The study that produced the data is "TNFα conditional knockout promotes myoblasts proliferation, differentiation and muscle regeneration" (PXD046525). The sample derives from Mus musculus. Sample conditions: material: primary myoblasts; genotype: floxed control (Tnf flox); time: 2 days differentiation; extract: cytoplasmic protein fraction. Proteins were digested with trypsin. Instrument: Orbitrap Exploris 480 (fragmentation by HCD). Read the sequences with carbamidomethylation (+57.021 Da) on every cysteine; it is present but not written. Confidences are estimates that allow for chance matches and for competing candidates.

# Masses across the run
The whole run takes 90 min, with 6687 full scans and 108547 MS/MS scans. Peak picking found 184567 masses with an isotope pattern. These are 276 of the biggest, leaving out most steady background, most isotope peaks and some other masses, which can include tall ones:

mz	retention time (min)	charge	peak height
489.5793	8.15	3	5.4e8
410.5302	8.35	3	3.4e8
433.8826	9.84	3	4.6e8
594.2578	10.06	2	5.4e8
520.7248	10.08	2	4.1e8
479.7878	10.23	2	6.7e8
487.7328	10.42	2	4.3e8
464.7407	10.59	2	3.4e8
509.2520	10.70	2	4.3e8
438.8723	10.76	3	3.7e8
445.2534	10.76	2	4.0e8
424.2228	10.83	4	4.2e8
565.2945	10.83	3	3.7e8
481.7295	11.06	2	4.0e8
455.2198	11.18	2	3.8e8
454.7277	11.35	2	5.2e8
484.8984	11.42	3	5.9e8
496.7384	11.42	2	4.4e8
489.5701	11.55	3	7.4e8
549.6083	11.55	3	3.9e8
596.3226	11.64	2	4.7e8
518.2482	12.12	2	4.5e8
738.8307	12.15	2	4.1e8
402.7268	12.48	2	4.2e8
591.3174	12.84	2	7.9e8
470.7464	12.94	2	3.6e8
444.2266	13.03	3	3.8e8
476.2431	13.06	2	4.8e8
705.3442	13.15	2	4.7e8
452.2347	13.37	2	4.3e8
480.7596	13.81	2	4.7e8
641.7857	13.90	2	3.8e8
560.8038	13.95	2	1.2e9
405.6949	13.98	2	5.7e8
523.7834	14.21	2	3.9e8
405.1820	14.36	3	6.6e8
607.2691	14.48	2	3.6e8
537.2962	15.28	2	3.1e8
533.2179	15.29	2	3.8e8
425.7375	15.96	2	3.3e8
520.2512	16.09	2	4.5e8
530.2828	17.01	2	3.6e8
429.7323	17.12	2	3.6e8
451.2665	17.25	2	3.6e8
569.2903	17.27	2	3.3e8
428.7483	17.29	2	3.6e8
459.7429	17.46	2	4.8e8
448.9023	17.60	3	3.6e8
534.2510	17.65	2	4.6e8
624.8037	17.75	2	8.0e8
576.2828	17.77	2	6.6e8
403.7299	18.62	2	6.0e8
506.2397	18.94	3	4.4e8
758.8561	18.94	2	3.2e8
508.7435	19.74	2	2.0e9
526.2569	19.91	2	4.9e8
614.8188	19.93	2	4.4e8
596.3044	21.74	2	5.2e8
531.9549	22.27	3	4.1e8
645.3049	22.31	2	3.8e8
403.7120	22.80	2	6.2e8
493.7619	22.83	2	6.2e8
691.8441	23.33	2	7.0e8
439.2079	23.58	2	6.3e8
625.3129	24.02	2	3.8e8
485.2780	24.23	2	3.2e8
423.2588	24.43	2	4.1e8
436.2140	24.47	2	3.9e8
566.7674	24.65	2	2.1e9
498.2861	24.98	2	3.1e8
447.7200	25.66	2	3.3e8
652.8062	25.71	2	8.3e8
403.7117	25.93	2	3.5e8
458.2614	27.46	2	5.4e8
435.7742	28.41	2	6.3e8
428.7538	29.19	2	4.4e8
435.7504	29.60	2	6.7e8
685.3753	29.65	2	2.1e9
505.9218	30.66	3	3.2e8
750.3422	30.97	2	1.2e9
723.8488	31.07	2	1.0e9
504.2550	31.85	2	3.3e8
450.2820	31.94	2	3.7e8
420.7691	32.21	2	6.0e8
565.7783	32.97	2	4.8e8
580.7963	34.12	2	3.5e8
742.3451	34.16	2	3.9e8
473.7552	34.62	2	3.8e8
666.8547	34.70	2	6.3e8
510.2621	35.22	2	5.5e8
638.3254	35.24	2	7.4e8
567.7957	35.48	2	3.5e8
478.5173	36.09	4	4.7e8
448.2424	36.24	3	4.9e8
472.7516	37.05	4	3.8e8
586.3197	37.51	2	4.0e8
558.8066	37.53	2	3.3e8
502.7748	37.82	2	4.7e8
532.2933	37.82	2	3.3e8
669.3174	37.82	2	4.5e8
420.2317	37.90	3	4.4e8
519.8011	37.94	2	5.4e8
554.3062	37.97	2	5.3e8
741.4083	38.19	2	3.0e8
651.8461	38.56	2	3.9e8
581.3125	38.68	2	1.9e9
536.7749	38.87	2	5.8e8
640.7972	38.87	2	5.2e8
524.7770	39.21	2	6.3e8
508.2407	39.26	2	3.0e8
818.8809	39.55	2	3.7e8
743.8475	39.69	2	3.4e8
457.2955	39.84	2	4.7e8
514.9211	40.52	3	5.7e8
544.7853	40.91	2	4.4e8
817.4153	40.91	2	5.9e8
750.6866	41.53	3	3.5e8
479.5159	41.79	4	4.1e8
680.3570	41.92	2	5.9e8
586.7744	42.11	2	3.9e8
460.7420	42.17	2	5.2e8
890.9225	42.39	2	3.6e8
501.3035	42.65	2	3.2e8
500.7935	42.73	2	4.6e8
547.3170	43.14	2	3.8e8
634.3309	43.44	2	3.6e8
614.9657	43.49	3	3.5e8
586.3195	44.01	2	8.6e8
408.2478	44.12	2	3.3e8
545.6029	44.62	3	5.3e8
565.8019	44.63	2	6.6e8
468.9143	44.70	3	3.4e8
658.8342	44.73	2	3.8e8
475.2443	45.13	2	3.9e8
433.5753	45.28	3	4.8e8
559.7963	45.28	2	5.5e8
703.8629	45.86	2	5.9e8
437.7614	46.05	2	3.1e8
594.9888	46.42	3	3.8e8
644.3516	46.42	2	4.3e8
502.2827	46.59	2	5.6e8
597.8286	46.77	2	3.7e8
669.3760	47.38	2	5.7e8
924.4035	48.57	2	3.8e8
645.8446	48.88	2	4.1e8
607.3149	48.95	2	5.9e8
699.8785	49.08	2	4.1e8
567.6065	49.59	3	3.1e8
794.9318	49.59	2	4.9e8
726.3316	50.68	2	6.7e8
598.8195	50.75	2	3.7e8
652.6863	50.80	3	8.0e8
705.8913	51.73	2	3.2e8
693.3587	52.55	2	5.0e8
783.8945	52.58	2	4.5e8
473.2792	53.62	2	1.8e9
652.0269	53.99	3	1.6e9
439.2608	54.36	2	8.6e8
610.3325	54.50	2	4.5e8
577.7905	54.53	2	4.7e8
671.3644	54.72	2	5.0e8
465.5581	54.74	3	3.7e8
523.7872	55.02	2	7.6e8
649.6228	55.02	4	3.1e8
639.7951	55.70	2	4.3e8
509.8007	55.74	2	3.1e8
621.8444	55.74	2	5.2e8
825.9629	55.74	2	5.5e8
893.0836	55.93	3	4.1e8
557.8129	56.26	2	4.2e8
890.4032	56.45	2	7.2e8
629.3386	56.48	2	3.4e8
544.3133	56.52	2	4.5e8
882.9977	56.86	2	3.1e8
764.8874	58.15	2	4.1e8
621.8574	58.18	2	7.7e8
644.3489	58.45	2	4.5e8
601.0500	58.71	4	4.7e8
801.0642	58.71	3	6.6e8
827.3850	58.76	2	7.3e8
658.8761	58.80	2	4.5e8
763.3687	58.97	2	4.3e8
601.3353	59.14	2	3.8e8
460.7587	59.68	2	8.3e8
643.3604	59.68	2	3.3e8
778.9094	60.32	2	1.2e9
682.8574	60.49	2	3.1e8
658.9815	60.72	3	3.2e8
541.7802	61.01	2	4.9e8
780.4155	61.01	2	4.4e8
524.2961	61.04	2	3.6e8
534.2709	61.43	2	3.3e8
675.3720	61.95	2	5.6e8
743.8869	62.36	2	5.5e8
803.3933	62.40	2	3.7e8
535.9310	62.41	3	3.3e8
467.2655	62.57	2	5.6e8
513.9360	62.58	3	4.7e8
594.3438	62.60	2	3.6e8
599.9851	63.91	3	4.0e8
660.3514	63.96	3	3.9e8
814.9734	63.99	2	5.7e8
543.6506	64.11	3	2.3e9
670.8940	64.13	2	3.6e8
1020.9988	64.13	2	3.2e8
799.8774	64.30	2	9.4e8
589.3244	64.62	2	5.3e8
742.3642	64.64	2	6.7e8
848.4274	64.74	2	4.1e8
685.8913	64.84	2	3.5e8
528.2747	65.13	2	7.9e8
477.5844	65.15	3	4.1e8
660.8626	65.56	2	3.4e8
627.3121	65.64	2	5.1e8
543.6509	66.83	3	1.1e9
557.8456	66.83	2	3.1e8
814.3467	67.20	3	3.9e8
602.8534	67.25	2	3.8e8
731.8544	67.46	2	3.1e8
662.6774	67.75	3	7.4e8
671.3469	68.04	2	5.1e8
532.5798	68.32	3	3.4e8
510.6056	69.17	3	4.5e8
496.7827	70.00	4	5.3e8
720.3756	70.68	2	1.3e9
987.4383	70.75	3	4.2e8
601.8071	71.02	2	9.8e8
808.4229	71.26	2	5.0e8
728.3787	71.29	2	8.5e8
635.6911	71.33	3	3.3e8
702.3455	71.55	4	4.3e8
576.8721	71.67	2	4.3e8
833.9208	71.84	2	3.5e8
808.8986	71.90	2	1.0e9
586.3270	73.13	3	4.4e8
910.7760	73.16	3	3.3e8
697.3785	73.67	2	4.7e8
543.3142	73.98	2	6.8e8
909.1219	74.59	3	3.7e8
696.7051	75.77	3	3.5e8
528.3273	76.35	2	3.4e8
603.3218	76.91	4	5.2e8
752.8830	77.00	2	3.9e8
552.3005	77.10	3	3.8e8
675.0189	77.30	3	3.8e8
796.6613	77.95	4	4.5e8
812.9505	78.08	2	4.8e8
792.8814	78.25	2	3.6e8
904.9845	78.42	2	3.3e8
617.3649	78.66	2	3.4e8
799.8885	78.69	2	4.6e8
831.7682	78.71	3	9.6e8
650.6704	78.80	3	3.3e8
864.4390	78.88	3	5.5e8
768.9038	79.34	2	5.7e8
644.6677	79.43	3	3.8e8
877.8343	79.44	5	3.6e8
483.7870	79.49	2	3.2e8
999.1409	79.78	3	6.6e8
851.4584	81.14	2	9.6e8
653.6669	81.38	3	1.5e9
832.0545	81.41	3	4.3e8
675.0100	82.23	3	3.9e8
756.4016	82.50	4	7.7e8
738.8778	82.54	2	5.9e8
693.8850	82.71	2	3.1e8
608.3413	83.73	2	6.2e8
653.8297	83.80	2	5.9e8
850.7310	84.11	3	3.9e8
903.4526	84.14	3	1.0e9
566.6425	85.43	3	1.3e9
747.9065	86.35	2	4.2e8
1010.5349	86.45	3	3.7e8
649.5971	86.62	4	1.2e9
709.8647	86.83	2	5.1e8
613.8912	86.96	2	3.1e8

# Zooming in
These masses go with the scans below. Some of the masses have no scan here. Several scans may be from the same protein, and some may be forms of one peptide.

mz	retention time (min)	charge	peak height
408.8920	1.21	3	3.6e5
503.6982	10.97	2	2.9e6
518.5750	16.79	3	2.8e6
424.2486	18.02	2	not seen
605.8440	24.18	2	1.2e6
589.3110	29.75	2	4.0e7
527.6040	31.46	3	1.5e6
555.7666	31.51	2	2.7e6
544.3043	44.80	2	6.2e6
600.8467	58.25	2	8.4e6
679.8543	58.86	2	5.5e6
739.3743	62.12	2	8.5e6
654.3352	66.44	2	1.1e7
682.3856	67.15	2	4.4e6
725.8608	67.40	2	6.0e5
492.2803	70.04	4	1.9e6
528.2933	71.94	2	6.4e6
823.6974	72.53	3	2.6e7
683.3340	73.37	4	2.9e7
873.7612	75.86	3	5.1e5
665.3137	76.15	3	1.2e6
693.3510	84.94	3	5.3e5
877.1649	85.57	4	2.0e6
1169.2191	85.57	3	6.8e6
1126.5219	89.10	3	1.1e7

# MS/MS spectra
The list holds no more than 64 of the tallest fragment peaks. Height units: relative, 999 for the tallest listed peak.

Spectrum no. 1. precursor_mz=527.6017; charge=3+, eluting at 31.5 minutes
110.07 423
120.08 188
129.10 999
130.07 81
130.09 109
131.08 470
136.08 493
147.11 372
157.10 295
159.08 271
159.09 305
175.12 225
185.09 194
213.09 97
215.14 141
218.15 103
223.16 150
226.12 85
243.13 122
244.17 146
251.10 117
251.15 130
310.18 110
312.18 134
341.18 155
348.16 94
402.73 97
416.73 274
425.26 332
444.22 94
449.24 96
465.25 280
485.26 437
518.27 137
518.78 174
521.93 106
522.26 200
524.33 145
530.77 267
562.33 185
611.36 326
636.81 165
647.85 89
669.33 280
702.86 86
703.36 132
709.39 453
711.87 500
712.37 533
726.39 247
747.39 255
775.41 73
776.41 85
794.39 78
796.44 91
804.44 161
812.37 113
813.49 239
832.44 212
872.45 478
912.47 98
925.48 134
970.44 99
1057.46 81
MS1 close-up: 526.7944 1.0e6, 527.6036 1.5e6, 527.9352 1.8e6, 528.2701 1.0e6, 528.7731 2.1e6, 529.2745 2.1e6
Hits:
- SAERPQWDSVLHR [high]
Fragment ions:
  712.37 y11++ iso1
  711.87 y11++
  131.08 a2+
  110.07 imm. H
  425.26 y3+
  611.36 y5+
  159.09 imm. W
  669.33 b6+
  159.08 b2+
  747.39 y12++
  726.39 y6+
  175.12 y1+
  522.26 precursor-NH3+++ iso1
  524.33 y4+
  312.18 y2+
  703.36 y11-NH3++
  521.93 precursor-NH3+++
  970.44 b8+
  912.47 y7+
  444.22 b4+
  702.86 y11-H2O++
  1057.46 b9+

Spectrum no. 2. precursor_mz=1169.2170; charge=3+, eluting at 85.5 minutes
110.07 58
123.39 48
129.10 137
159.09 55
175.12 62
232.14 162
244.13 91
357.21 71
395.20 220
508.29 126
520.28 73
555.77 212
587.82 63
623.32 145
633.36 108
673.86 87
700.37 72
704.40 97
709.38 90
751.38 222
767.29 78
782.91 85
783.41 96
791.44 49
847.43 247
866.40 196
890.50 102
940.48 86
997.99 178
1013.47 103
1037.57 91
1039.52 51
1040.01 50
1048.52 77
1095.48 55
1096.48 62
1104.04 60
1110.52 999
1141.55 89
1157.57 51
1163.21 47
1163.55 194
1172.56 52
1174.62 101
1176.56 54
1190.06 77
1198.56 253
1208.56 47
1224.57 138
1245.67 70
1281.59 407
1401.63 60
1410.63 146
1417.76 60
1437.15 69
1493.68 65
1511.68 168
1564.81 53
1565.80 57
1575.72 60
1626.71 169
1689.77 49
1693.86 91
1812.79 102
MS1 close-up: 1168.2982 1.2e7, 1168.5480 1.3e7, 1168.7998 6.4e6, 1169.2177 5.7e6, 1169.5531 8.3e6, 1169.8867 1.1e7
Hits:
- KDLYLASVFHATAFEWDTEGNPFDQDIYGR [high]
Fragment ions:
  1110.52 y9+
  1281.59 y11+
  1198.56 b21++
  847.43 b15++
  751.38 y6+
  395.20 y3+
  555.77 y9++
  866.40 y7+
  1163.55 precursor-NH3+++
  997.99 b17++
  1626.71 y14+
  1511.68 y13+
  232.14 y2+
  1410.63 y12+
  623.32 y5+
  1224.57 y10+
  508.29 y4+
  633.36 b5+
  1013.47 y8+
  1812.79 y15+
  890.50 b8+
  1174.62 b10+
  704.40 b6+
  783.41 b14++ iso1
  1693.86 b15+
  244.13 b2+
  1037.57 b9+
  709.38 b13++
  1141.55 b20++
  673.86 b12++
  940.48 b16++
  782.91 b14++
  1048.52 b18++
  1190.06 b21-NH3++
  520.28 b4+
  700.37 b13-H2O++
  357.21 b3+
  1245.67 b11+
  1437.15 y25++
  1493.68 y26++
  587.82 b10++
  175.12 y1+
  1104.04 b19-H2O++
  1401.63 y24++
  1417.76 b13+
  110.07 imm. H
  1565.80 b14+ iso1
  159.09 imm. W
  1564.81 b14+
  1039.52 b18-H2O++
  1040.01 b18-NH3++
  791.44 b7+
  1163.21 precursor-H2O+++

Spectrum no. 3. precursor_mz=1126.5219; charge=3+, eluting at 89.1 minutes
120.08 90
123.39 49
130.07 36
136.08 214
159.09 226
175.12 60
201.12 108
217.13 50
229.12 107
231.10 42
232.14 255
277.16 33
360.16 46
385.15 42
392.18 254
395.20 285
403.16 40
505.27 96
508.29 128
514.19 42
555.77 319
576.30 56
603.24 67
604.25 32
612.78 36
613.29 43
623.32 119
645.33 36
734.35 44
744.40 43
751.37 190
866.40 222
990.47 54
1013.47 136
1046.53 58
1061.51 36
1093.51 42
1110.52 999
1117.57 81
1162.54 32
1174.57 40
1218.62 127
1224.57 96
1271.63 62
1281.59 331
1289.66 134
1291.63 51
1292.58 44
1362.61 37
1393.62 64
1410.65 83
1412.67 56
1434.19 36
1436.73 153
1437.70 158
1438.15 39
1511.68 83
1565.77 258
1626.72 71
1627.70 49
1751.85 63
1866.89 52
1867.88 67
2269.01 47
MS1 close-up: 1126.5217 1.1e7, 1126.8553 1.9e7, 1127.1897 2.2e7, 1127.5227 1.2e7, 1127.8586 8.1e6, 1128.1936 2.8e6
Against scan 2, the neutral mass is about 128.09 Da lighter. The peaks in common include scan 2's y7+, y8+, y9+, y9++, y10+, y11+, y13+ and y14+. Shifted by that mass: that scan's b5+ to 505.27 (b4+ here), b6+ to 576.30 (b5+ here), b10+ to 1046.53 (b9+ here), b11+ to 1117.57 (b10+ here), b13+ to 1289.66 (b12+ here).
Hits:
- DLYLASVFHATAFEWDTEGNPFDQDIYGR [high]
Fragment ions:
  1110.52 y9+
  1281.59 y11+
  555.77 y9++
  395.20 y3+
  1565.77 b14+
  232.14 y2+
  392.18 b3+
  159.09 imm. W
  866.40 y7+
  136.08 imm. Y
  751.37 y6+
  1436.73 b13+
  1013.47 y8+
  1289.66 b12+
  508.29 y4+
  1218.62 b11+
  623.32 y5+
  201.12 a2+
  229.12 b2+
  505.27 b4+
  1224.57 y10+
  120.08 imm. F
  1511.68 y13+
  1117.57 b10+
  1626.72 y14+
  603.24 int(PFDQD)
  1867.88 b16+ iso1
  1751.85 b15+
  1271.63 b12-H2O+
  175.12 y1+
  1046.53 b9+
  576.30 b5+
  1866.89 b16+
  360.16 int(PFD)
  734.35 y6-NH3+
  744.40 b7-H2O+
  231.10 int(TE)
  385.15 int(WDT-H2O)
  403.16 int(WDT)
  612.78 y10++
  645.33 b12++
  277.16 int(LY)

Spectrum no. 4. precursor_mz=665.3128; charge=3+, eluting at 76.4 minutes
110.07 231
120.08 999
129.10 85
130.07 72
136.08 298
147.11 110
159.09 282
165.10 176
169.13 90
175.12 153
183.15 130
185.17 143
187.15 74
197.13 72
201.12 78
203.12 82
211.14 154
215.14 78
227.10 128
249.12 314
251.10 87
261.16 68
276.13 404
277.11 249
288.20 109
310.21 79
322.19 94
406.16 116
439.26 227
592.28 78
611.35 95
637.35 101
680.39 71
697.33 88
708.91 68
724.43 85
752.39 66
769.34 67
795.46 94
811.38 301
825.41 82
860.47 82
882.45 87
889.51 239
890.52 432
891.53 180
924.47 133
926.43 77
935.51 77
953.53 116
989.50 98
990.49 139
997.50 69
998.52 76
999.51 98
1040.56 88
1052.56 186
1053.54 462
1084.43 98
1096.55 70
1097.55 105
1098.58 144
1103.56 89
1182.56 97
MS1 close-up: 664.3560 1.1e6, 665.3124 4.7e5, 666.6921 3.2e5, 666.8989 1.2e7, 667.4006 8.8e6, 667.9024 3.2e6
Hits: no confident match

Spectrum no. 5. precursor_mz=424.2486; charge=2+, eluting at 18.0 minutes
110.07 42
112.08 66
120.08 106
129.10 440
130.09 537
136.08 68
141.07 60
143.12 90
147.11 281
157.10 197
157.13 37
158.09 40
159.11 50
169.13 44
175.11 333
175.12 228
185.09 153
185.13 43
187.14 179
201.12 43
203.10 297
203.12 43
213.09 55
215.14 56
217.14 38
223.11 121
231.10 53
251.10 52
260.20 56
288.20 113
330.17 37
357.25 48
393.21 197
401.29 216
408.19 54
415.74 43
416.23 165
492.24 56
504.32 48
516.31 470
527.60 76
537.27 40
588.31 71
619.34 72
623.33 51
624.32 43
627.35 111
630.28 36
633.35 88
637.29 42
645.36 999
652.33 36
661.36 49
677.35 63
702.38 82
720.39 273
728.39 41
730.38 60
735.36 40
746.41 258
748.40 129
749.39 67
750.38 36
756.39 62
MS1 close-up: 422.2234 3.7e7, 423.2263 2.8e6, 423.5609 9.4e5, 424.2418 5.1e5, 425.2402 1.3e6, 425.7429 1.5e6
Hits: unassigned

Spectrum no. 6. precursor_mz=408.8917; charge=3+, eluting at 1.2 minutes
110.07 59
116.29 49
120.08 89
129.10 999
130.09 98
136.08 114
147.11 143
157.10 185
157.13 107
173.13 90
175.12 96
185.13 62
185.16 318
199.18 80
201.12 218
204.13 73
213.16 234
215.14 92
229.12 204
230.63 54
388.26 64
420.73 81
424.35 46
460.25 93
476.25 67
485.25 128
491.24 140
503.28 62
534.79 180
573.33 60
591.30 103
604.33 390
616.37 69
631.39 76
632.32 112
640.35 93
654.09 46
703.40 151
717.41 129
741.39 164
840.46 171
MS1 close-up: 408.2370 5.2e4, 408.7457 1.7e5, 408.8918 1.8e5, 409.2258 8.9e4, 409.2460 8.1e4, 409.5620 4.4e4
Hits:
- GVVEVTHDLQK [high]
Fragment ions:
  129.10 a2+
  201.12 int(VT)
  229.12 int(VE)
  157.10 b2+
  534.79 y9++
  840.46 y7+
  741.39 y6+
  147.11 y1+
  485.25 y8++
  130.09 y1-NH3+
  640.35 y5+
  173.13 int(VT-CO)
  420.73 y7++
  476.25 y8-H2O++
  388.26 y3+
  503.28 y4+
  110.07 imm. H

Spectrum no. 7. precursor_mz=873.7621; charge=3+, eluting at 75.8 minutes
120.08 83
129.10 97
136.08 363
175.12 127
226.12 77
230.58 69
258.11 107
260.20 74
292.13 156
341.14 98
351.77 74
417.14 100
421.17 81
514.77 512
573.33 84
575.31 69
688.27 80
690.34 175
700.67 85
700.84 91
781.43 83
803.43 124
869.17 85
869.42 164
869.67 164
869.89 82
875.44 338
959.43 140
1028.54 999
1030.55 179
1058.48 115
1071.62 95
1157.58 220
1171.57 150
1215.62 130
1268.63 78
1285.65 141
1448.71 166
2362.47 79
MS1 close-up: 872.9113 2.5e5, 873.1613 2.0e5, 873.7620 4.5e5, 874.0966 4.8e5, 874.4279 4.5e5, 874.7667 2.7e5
Hits:
- ESSMAAEGPVVLYQEPQLDDATLR [fairly high]
Fragment ions:
  1028.54 y9+
  514.77 y9++
  136.08 imm. Y
  1157.58 y10+
  690.34 y6+
  1448.71 y12+
  292.13 int(YQ)
  1171.57 b12+
  1285.65 y11+
  959.43 b10+
  175.12 y1+
  803.43 y7+
  1058.48 b11+
  258.11 int(QE)
  417.14 b4-H2O+
  688.27 b7-H2O+
  1268.63 y11-NH3+
  226.12 int(PQ)
  575.31 y5+

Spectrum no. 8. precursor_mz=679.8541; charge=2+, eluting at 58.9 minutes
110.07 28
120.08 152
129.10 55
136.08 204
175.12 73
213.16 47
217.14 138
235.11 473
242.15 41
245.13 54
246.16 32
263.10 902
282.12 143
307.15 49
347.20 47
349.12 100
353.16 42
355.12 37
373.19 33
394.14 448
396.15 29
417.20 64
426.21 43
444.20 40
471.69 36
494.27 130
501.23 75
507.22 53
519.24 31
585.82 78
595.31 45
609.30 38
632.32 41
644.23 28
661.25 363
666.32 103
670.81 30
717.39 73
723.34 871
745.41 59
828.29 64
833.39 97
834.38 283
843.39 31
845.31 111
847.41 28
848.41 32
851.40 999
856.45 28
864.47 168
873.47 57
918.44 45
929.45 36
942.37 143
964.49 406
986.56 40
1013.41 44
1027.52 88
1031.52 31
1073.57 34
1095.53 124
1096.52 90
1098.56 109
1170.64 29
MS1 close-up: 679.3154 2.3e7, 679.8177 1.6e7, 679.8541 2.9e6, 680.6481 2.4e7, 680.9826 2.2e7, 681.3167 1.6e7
Hits:
- MGPSLQLIEGDAK [fairly high]
Fragment ions:
  585.82 y11++
  501.23 y5-H2O+
  745.41 y7+
  873.47 y8+
  129.10 y1-H2O+
  632.32 y6+
  986.56 y9+
  1073.57 y10+
  519.24 y5+
  1170.64 y11+
  856.45 y8-NH3+
Probable second peptide in the scan: DFMIQGGDFTAR, 2+, precursor 679.31. Ions: y1+ 175.12, y2+ 246.16, b2+ 263.10, y3+ 347.20, b3+ 394.14, y4+ 494.27, b4+ 507.22, y5+ 609.30, y6+ 666.32, y7+ 723.34, y8+ 851.40, y9+ 964.49, y10+ 1095.53

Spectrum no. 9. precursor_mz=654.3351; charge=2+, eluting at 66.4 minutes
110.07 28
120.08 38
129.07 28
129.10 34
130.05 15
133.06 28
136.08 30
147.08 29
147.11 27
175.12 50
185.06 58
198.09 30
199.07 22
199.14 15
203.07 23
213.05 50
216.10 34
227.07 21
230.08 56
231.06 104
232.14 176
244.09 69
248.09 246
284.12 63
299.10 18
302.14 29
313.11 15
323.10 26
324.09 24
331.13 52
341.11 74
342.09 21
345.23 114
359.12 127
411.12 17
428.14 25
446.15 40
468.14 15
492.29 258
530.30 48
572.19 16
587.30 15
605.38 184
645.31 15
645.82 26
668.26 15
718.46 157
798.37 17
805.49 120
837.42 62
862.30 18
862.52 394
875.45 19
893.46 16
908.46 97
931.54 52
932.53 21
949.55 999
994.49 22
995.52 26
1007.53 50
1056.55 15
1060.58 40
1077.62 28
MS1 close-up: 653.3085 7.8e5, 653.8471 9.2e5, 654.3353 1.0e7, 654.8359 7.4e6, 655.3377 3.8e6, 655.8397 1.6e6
Hits:
- DN(+0.98)QSGSLLFIGR [fairly high]
Fragment ions:
  949.55 y9+
  862.52 y8+
  492.29 y4+
  605.38 y5+
  232.14 y2+
  718.46 y6+
  359.12 b3+
  805.49 y7+
  345.23 y3+
  231.06 b2+
  341.11 b3-H2O+
  244.09 int(N(+0.98)Q)
  331.13 a3+
  931.54 y9-H2O+
  213.05 b2-H2O+
  175.12 y1+
  530.30 y10-H2O++
  446.15 b4+
  1060.58 y10-NH3+
  120.08 imm. F
  216.10 int(QS)
  198.09 int(QS-H2O)
  645.82 precursor-NH3++
  428.14 b4-H2O+
  203.07 a2+
  342.09 b3-NH3+
  932.53 y9-NH3+

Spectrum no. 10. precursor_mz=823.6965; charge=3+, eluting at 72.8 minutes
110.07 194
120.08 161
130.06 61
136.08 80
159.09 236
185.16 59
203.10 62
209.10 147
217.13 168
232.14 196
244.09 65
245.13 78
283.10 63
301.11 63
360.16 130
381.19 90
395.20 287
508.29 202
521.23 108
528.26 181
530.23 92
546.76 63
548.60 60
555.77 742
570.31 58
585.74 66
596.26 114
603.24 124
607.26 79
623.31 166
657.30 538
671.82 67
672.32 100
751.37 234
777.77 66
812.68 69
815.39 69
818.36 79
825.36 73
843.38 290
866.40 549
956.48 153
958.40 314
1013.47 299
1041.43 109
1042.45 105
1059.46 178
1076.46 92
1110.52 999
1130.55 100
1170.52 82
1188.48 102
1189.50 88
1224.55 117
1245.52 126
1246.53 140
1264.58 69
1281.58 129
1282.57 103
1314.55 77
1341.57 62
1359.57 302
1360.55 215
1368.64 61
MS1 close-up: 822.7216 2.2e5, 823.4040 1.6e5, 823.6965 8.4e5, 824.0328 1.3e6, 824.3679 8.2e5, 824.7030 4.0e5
Against scan 3, the neutral mass is about 908.48 Da lighter. Recurring here: scan 3's y5+, y6+, y7+, y8+, y9+, y9++, y10+ and y11+. Moved by the same mass: that scan's b12+ to 381.19 (b4+ here), b13+ to 528.26 (b5+ here), b14+ to 657.30 (b6+ here), b15+ to 843.38 (b7+ here), b16+ to 958.40 (b8+ here).
Hits:
- HATAFEWDTEGNPFDQDIYGR [high]
Fragment ions:
  1110.52 y9+
  555.77 y9++
  866.40 y7+
  657.30 b6+
  958.40 b8+
  1359.57 b12+
  1013.47 y8+
  843.38 b7+
  395.20 y3+
  159.09 imm. W
  751.37 y6+
  508.29 y4+
  232.14 y2+
  110.07 imm. H
  528.26 b5+
  1059.46 b9+
  623.31 y5+
  120.08 imm. F
  209.10 b2+
  1246.53 b11+ iso1
  360.16 int(PFD)
  1281.58 y11+
  1245.52 b11+
  603.24 int(PFDQD)
  1224.55 y10+
  1041.43 b9-H2O+
  521.23 b9-H2O++
  1188.48 b10+
  530.23 b9++
  381.19 b4+
  136.08 imm. Y
  825.36 b7-H2O+
  1264.58 y11-NH3+
  815.39 a7+
  585.74 b10-H2O++
  244.09 int(DQ)
  283.10 int(EGN-H2O)
  546.76 y9-H2O++
  301.11 int(EGN)

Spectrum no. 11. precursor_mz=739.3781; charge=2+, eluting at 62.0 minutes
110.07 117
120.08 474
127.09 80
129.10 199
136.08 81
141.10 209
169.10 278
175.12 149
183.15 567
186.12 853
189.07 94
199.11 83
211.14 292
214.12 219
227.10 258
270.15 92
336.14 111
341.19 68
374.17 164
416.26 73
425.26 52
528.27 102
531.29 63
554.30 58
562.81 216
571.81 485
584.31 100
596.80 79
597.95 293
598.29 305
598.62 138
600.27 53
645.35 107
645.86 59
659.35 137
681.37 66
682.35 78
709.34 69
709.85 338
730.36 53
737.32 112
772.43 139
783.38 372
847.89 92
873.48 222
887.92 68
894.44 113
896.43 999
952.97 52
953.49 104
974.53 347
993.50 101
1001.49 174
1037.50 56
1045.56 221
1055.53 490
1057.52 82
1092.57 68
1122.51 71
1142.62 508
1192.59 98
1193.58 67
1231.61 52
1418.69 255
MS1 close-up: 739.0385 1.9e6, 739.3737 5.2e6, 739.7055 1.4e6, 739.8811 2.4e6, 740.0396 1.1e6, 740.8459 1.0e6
Hits:
- MGFPATTLQDIQR [high]
Fragment ions:
  1142.62 y10+
  571.81 y10++
  120.08 imm. F
  974.53 y8+
  873.48 y7+
  1045.56 y9+
  562.81 y10-H2O++
  175.12 y1+
  772.43 y6+
  659.35 y5+
  336.14 b3+
  645.35 y11++
  189.07 b2+
  270.15 int(PAT)
  416.26 y3+
  531.29 y4+

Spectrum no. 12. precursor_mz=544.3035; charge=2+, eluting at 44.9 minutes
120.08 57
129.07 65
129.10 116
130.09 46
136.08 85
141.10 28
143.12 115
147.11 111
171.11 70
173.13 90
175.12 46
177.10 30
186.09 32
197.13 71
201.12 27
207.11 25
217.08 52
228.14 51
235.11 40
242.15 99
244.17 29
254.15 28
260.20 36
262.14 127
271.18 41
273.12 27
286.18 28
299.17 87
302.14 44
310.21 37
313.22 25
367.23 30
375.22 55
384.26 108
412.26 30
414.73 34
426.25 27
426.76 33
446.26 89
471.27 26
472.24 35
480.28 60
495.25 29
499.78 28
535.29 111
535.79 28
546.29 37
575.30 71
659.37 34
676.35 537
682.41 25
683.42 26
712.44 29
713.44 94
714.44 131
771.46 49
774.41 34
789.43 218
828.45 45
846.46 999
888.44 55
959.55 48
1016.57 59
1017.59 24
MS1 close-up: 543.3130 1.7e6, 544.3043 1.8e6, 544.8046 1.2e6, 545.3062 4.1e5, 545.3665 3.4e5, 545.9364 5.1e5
Hits:
- AGLGLTEAIDK [high]
Fragment ions:
  846.46 y8+
  676.35 y6+
  789.43 y7+
  262.14 y2+
  129.10 y1-H2O+
  143.12 int(GL-CO)
  147.11 y1+
  384.26 a5+
  242.15 b3+
  446.26 y4+
  299.17 b4+
  575.30 y5+
  171.11 int(GL)
  129.07 b2+
  480.28 y9++
  1016.57 y10+
  375.22 y3+
  228.14 int(GLG)
  959.55 y9+
  130.09 y1-NH3+
  828.45 y8-H2O+
  302.14 int(TEA)
  271.18 a4+
  414.73 y8-H2O++
  412.26 b5+
  499.78 y10-H2O++
  535.79 precursor-NH3++
  471.27 y9-H2O++

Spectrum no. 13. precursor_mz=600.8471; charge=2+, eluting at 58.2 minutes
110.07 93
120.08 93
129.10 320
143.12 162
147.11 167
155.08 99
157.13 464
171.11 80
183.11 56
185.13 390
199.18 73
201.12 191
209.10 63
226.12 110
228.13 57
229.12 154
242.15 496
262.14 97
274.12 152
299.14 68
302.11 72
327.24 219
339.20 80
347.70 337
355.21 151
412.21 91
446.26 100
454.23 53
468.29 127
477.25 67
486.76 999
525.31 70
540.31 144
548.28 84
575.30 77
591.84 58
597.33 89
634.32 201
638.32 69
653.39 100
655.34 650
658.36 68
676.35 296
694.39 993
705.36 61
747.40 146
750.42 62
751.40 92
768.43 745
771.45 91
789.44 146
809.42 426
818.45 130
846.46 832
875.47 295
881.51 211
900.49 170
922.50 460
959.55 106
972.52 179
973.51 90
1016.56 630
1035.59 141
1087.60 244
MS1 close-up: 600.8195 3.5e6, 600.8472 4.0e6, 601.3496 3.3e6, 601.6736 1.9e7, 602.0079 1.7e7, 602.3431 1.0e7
Relative to scan 12, this peptide measures about 113.09 Da heavier. The peaks in common include that scan's y2+, y4+, y5+, y6+, y7+, y8+, y9+ and y10+. Moved by the same mass: that scan's b2+ to 242.15 (b3+ here).
Hits:
- LAGLGLTEAIDK [high]
Fragment ions:
  846.46 y8+
  1016.56 y10+
  242.15 b3+
  157.13 a2+
  185.13 b2+
  129.10 y1-H2O+
  676.35 y6+
  1087.60 y11+
  147.11 y1+
  789.44 y7+
  959.55 y9+
  446.26 y4+
  262.14 y2+
  575.30 y5+
  591.84 precursor-H2O++
  228.13 int(GLG)

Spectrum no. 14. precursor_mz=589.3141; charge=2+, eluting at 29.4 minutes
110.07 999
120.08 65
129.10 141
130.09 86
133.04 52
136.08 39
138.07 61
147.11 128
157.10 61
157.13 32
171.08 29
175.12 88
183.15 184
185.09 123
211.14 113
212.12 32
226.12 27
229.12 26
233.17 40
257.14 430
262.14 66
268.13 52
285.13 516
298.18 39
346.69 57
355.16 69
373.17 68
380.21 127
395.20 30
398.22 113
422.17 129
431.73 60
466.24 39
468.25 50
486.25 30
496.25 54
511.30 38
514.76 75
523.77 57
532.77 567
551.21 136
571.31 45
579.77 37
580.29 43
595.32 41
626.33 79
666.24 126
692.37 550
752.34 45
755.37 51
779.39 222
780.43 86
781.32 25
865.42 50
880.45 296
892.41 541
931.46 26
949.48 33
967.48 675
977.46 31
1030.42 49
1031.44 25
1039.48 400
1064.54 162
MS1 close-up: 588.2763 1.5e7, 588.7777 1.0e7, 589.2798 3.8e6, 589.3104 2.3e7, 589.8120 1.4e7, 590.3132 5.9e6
Hits:
- LPSTSPVTGYR [high]
Fragment ions:
  967.48 y9+
  532.77 y10++
  692.37 y6+
  880.45 y8+
  183.15 a2+
  1064.54 y10+
  211.14 b2+
  175.12 y1+
  373.17 int(PSTS)
  431.73 y8-H2O++
  346.69 y6++
  523.77 y10-H2O++
  496.25 y4+
  468.25 b5-H2O+
  595.32 y5+
  298.18 b3+
  136.08 imm. Y
  949.48 y9-H2O+
  486.25 b5+
  395.20 y3+

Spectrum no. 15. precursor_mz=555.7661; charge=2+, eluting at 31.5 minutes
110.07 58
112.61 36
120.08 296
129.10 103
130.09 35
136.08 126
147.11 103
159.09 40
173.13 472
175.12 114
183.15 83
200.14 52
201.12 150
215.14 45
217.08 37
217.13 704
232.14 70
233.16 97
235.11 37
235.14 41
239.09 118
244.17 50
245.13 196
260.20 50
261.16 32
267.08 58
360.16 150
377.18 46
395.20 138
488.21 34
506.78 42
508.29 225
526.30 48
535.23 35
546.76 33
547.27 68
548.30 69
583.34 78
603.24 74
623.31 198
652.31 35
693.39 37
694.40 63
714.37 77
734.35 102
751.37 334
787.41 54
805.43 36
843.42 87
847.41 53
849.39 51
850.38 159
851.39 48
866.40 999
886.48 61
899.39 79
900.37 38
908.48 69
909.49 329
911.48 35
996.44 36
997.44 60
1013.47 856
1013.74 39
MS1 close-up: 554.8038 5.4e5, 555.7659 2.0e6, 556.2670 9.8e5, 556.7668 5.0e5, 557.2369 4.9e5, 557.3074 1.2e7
Against scan 10, the neutral mass is about 1358.55 Da lighter. Shared peaks include that scan's y2+, y3+, y4+, y5+, y6+, y7+ and y8+.
Hits:
- PFDQDIYGR [high]
Fragment ions:
  866.40 y7+
  1013.47 y8+
  217.13 a2+
  751.37 y6+
  120.08 imm. F
  508.29 y4+
  623.31 y5+
  245.13 b2+
  360.16 b3+
  395.20 y3+
  136.08 imm. Y
  175.12 y1+
  734.35 y6-NH3+
  603.24 b5+
  232.14 y2+
  996.44 y8-NH3+
  488.21 b4+
  546.76 precursor-H2O++

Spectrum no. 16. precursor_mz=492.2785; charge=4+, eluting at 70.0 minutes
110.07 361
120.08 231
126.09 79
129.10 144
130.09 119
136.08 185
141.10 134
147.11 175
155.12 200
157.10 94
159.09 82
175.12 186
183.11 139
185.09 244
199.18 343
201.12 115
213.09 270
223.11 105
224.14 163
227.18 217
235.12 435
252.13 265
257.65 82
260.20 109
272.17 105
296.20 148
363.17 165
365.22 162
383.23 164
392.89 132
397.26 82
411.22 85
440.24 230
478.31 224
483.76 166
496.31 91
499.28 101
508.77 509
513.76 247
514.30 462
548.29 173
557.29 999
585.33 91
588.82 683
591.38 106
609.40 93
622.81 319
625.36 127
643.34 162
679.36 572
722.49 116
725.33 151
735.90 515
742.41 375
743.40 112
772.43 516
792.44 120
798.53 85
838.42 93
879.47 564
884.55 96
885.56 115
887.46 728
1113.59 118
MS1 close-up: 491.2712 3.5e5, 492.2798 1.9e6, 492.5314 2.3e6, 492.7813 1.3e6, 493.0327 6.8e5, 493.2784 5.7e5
Hits:
- LSS(-18.01)LIILMPHHVEPLER [medium]
- LS(-18.01)SLIILMPHHVEPLER [very low]
Fragment ions (best match):
  557.29 y9++
  679.36 y11++
  879.47 y7+
  735.90 y12++
  508.77 y8++
  514.30 y4+
  235.12 int(PH)
  742.41 y6+
  110.07 imm. H
  199.18 int(LI-CO)
  622.81 y10++
  252.13 b3-H2O+
  440.24 y7++
  478.31 b5-H2O+
  227.18 int(LI)
  175.12 y1+
  548.29 y9-H2O++
  383.23 b4+
  365.22 b4-H2O+
  643.34 y5+
  296.20 int(S(-18.01)LI)
  183.11 b2-H2O+
  792.44 y13++
  1113.59 y9+
  722.49 b7+
  201.12 b2+
  591.38 b6-H2O+
  609.40 b6+
  496.31 b5+
  257.65 y4++

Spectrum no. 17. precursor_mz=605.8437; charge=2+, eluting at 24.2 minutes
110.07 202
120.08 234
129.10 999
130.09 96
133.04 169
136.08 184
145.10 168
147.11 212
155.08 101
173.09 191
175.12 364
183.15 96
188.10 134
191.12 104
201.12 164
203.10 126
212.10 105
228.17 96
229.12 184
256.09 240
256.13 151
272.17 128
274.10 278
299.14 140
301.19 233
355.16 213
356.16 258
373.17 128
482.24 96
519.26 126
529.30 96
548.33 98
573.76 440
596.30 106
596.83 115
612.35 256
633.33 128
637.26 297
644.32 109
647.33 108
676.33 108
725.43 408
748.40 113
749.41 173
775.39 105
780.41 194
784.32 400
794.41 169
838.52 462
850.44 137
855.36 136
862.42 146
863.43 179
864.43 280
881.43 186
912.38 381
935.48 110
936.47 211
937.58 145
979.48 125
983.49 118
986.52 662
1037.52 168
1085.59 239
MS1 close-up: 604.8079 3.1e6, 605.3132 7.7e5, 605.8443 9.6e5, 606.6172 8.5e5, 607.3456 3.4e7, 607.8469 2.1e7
Hits:
- DGTVIIHTVQK [high]
Fragment ions:
  129.10 y1-H2O+
  838.52 y7+
  725.43 y6+
  274.10 b3+
  612.35 y5+
  256.09 b3-H2O+
  355.16 b4-H2O+
  147.11 y1+
  110.07 imm. H
  937.58 y8+
  373.17 b4+
  596.83 precursor-H2O++
  548.33 y10++
  130.09 y1-NH3+

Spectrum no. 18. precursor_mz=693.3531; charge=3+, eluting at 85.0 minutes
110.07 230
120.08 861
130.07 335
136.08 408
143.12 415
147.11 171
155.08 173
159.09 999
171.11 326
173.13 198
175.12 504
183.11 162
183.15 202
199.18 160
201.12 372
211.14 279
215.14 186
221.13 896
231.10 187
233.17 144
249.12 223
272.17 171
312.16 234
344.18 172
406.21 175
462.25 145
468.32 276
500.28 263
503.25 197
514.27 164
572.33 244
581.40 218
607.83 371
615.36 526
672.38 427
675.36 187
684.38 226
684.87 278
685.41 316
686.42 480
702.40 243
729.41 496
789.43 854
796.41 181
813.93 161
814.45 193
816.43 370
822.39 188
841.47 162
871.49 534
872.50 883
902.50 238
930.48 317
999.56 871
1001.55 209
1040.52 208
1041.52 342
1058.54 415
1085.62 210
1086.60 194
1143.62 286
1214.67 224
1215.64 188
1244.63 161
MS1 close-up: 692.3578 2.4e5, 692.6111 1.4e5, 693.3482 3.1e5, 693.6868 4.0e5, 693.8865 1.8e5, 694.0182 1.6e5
Hits:
- VTEILDYWGANSGPLTWR [high]
Fragment ions:
  159.09 imm. W
  175.12 y1+
  729.41 y6+
  672.38 y5+
  1058.54 y10+
  136.08 imm. Y
  201.12 b2+
  816.43 y7+
  1041.52 y10-NH3+
  930.48 y8+
  312.16 b3-H2O+
  1040.52 y10-H2O+
  173.13 a2+
  344.18 int(TEI)
  183.11 b2-H2O+
  1244.63 y11+
  462.25 y3+

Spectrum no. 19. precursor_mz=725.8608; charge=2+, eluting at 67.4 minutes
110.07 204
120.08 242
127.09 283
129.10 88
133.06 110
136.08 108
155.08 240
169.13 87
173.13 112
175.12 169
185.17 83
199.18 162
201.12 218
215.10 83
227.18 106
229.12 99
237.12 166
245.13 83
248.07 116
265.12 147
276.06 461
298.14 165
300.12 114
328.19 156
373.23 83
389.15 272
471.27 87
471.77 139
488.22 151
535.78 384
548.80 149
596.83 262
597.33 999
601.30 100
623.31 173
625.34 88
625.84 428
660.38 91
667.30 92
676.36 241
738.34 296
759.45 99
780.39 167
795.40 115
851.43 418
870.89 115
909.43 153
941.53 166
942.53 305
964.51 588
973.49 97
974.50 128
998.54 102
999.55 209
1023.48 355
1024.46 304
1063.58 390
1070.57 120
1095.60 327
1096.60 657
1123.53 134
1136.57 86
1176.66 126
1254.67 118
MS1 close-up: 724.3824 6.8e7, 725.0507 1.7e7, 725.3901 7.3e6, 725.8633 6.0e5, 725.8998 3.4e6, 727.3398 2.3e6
Hits:
- VDLVDEN(+0.98)FTELR [medium]
Fragment ions:
  1024.46 y8+
  120.08 imm. F
  175.12 y1+
  780.39 y6+
  328.19 b3+
  909.43 y7+
  1123.53 y9+
  215.10 b2+

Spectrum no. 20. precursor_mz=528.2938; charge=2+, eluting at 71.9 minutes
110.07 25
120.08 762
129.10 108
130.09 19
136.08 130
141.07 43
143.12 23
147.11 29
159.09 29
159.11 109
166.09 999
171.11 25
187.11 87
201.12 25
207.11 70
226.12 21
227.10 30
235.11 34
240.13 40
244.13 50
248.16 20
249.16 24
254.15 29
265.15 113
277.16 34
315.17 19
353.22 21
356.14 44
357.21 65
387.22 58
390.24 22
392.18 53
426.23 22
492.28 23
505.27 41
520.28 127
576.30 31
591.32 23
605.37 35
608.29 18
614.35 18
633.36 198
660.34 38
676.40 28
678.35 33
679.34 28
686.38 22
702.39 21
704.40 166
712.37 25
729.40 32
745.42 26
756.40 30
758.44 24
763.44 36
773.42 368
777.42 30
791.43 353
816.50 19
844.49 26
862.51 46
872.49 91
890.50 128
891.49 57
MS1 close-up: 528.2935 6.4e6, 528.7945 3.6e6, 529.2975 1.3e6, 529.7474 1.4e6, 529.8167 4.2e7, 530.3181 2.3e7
Relative to scan 2, the neutral mass is about 2450.06 Da lighter. Shared peaks include scan 2's b2+, b3+, b4+, b5+, b6+, b7+ and b8+.
Hits:
- KDLYLASVF [high]
Fragment ions:
  166.09 y1+
  120.08 imm. F
  773.42 b7-H2O+
  791.43 b7+
  633.36 b5+
  704.40 b6+
  136.08 imm. Y
  890.50 b8+
  520.28 b4+
  265.15 y2+
  159.11 int(SV-CO)
  872.49 b8-H2O+
  187.11 int(SV)
  357.21 b3+
  387.22 b7-H2O++
  392.18 int(DLY)
  244.13 b2+
  862.51 a8+
  505.27 int(DLYL)
  763.44 a7+
  605.37 a5+
  277.16 int(LY)
  227.10 b2-NH3+
  249.16 int(LY-CO)
  492.28 a4+
  686.38 b6-H2O+
  390.24 int(LYL)
  226.12 b2-H2O+

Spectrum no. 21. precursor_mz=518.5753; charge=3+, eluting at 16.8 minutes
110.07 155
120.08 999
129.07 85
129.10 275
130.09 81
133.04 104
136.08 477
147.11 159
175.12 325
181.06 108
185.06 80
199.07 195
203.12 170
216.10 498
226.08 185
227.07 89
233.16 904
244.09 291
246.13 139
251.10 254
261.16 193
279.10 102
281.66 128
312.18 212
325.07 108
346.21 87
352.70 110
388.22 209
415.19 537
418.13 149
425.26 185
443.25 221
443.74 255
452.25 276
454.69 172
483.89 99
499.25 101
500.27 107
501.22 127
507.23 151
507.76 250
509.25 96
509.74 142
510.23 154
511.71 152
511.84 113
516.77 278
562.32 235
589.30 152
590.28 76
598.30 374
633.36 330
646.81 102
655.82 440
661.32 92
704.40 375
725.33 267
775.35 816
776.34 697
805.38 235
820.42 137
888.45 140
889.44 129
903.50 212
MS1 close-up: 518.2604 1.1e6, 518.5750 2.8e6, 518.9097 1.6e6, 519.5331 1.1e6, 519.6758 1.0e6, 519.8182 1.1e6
Hits:
- NEDYEQAAAHIHR [high]
Fragment ions:
  216.10 a2+
  136.08 imm. Y
  655.82 y11++
  704.40 y6+
  598.30 y10++
  633.36 y5+
  175.12 y1+
  244.09 b2+
  516.77 y9++
  452.25 y8++
  443.74 y8-NH3++
  251.10 int(DY-CO)
  507.76 y9-H2O++
  562.32 y4+
  312.18 y2+
  903.50 y8+
  388.22 y7++
  425.26 y3+
  226.08 b2-H2O+
  110.07 imm. H
  589.30 y10-H2O++
  281.66 y4++
  352.70 y6++
  279.10 int(DY)
  646.81 y11-H2O++
  227.07 b2-NH3+

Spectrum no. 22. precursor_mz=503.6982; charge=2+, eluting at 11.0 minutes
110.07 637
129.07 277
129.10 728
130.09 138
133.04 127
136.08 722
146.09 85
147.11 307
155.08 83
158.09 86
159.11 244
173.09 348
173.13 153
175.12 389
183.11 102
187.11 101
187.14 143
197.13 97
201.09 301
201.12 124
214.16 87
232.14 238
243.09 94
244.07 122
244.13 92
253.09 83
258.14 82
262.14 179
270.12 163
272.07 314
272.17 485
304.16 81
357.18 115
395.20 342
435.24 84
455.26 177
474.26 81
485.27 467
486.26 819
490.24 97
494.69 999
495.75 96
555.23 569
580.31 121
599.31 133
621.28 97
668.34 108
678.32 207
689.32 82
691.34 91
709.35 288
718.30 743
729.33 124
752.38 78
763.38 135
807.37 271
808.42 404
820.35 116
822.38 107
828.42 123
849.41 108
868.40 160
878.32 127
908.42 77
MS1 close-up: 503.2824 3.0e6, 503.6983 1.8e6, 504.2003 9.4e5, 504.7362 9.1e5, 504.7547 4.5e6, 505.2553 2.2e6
Hits:
- QCYCYGR [high]
Fragment ions:
  494.69 precursor-H2O++
  718.30 y5+
  136.08 imm. Y
  555.23 y4+
  175.12 y1+
  395.20 y3+
  272.07 b2-NH3+
  232.14 y2+
  133.04 imm. C(cam)
  878.32 y6+
  158.09 y1-NH3+

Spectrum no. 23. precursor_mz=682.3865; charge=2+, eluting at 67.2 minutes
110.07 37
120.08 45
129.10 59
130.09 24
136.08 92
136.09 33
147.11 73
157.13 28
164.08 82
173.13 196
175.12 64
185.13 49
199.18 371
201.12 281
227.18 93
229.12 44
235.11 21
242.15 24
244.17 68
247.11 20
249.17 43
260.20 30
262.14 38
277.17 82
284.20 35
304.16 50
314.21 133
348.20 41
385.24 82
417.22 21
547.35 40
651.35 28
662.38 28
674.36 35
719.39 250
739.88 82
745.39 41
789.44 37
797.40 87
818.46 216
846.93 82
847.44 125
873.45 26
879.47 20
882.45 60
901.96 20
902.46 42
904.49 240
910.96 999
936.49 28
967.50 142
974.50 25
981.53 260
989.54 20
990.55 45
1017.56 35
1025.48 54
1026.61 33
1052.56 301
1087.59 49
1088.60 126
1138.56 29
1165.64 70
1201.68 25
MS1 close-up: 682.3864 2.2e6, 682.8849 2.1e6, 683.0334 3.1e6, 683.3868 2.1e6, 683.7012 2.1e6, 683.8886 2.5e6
Hits:
- (+26.02)-HLAGLGLTEAIDK [low]
Fragment ions:
  164.08 b1+
  277.17 b2+
  147.11 y1+
  129.10 y1-H2O+
  1087.59 y11+
  262.14 y2+
  789.44 y7+
  110.07 imm. H
  136.09 a1+
  130.09 y1-NH3+
  989.54 b10+

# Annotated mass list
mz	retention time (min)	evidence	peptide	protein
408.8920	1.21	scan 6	GVVEVTHDLQK	Serpinh1
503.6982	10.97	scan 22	QCYCYGR	Fn1
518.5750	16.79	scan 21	NEDYEQAAAHIHR	Cog4
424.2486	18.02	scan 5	unknown	-
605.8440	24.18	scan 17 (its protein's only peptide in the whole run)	DGTVIIHTVQK	Nbeal1 (rests on one peptide)
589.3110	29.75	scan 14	LPSTSPVTGYR	Fn1
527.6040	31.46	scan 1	SAERPQWDSVLHR	Mtmr3
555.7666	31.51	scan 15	PFDQDIYGR	Serpinh1
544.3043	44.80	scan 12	AGLGLTEAIDK	Serpinh1
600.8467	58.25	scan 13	LAGLGLTEAIDK	Serpinh1
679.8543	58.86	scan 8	MGPSLQLIEGDAK	Cog4
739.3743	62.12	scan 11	MGFPATTLQDIQR	Cog4
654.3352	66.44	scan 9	DN(+0.98)QSGSLLFIGR	Serpinh1
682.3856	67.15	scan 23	(+26.02)-HLAGLGLTEAIDK (only a guess)	Serpinh1, if the peptide is right
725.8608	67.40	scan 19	VDLVDEN(+0.98)FTELR (uncertain)	Ube2k, if the peptide is right
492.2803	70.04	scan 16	LSS(-18.01)LIILMPHHVEPLER (site uncertain)	Serpinh1
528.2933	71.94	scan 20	KDLYLASVF	Serpinh1
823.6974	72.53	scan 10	HATAFEWDTEGNPFDQDIYGR	Serpinh1
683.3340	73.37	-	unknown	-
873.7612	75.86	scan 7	ESSMAAEGPVVLYQEPQLDDATLR	Mtmr3
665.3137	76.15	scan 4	unknown	-
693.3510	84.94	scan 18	VTEILDYWGANSGPLTWR	Cog4
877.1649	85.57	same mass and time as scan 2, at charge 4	KDLYLASVFHATAFEWDTEGNPFDQDIYGR	Serpinh1
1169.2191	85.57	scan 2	KDLYLASVFHATAFEWDTEGNPFDQDIYGR	Serpinh1
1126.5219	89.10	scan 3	DLYLASVFHATAFEWDTEGNPFDQDIYGR	Serpinh1

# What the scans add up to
- Scans 1 and 7: 2 peptides of Phosphatidylinositol-3,5-bisphosphate 3-phosphatase MTMR3 (Mtmr3, Q8K296). These scans cover residues 726-749 and 886-898 of its 1196 residues.
- Scans 2, 3, 6, 9, 10, 12, 13, 15, 16 and 20: 10 peptides of Serpin H1 (Serpinh1, P19324). These scans cover residues 263-279, 308-318, 320-331, 343-372 and 393-404 of its 417 residues. Scan 23 may belong here too.
- Scans 8, 11, 18 and 21: 4 peptides of Conserved oligomeric Golgi complex subunit 4 (Cog4, Q8R1U1). These scans cover residues 80-92, 148-160, 499-511 and 742-759 of its 785 residues.
- Scans 14 and 22: 2 peptides of Fibronectin (Fn1, P11276). These scans cover residues 586-592 and 1653-1663 of its 2477 residues.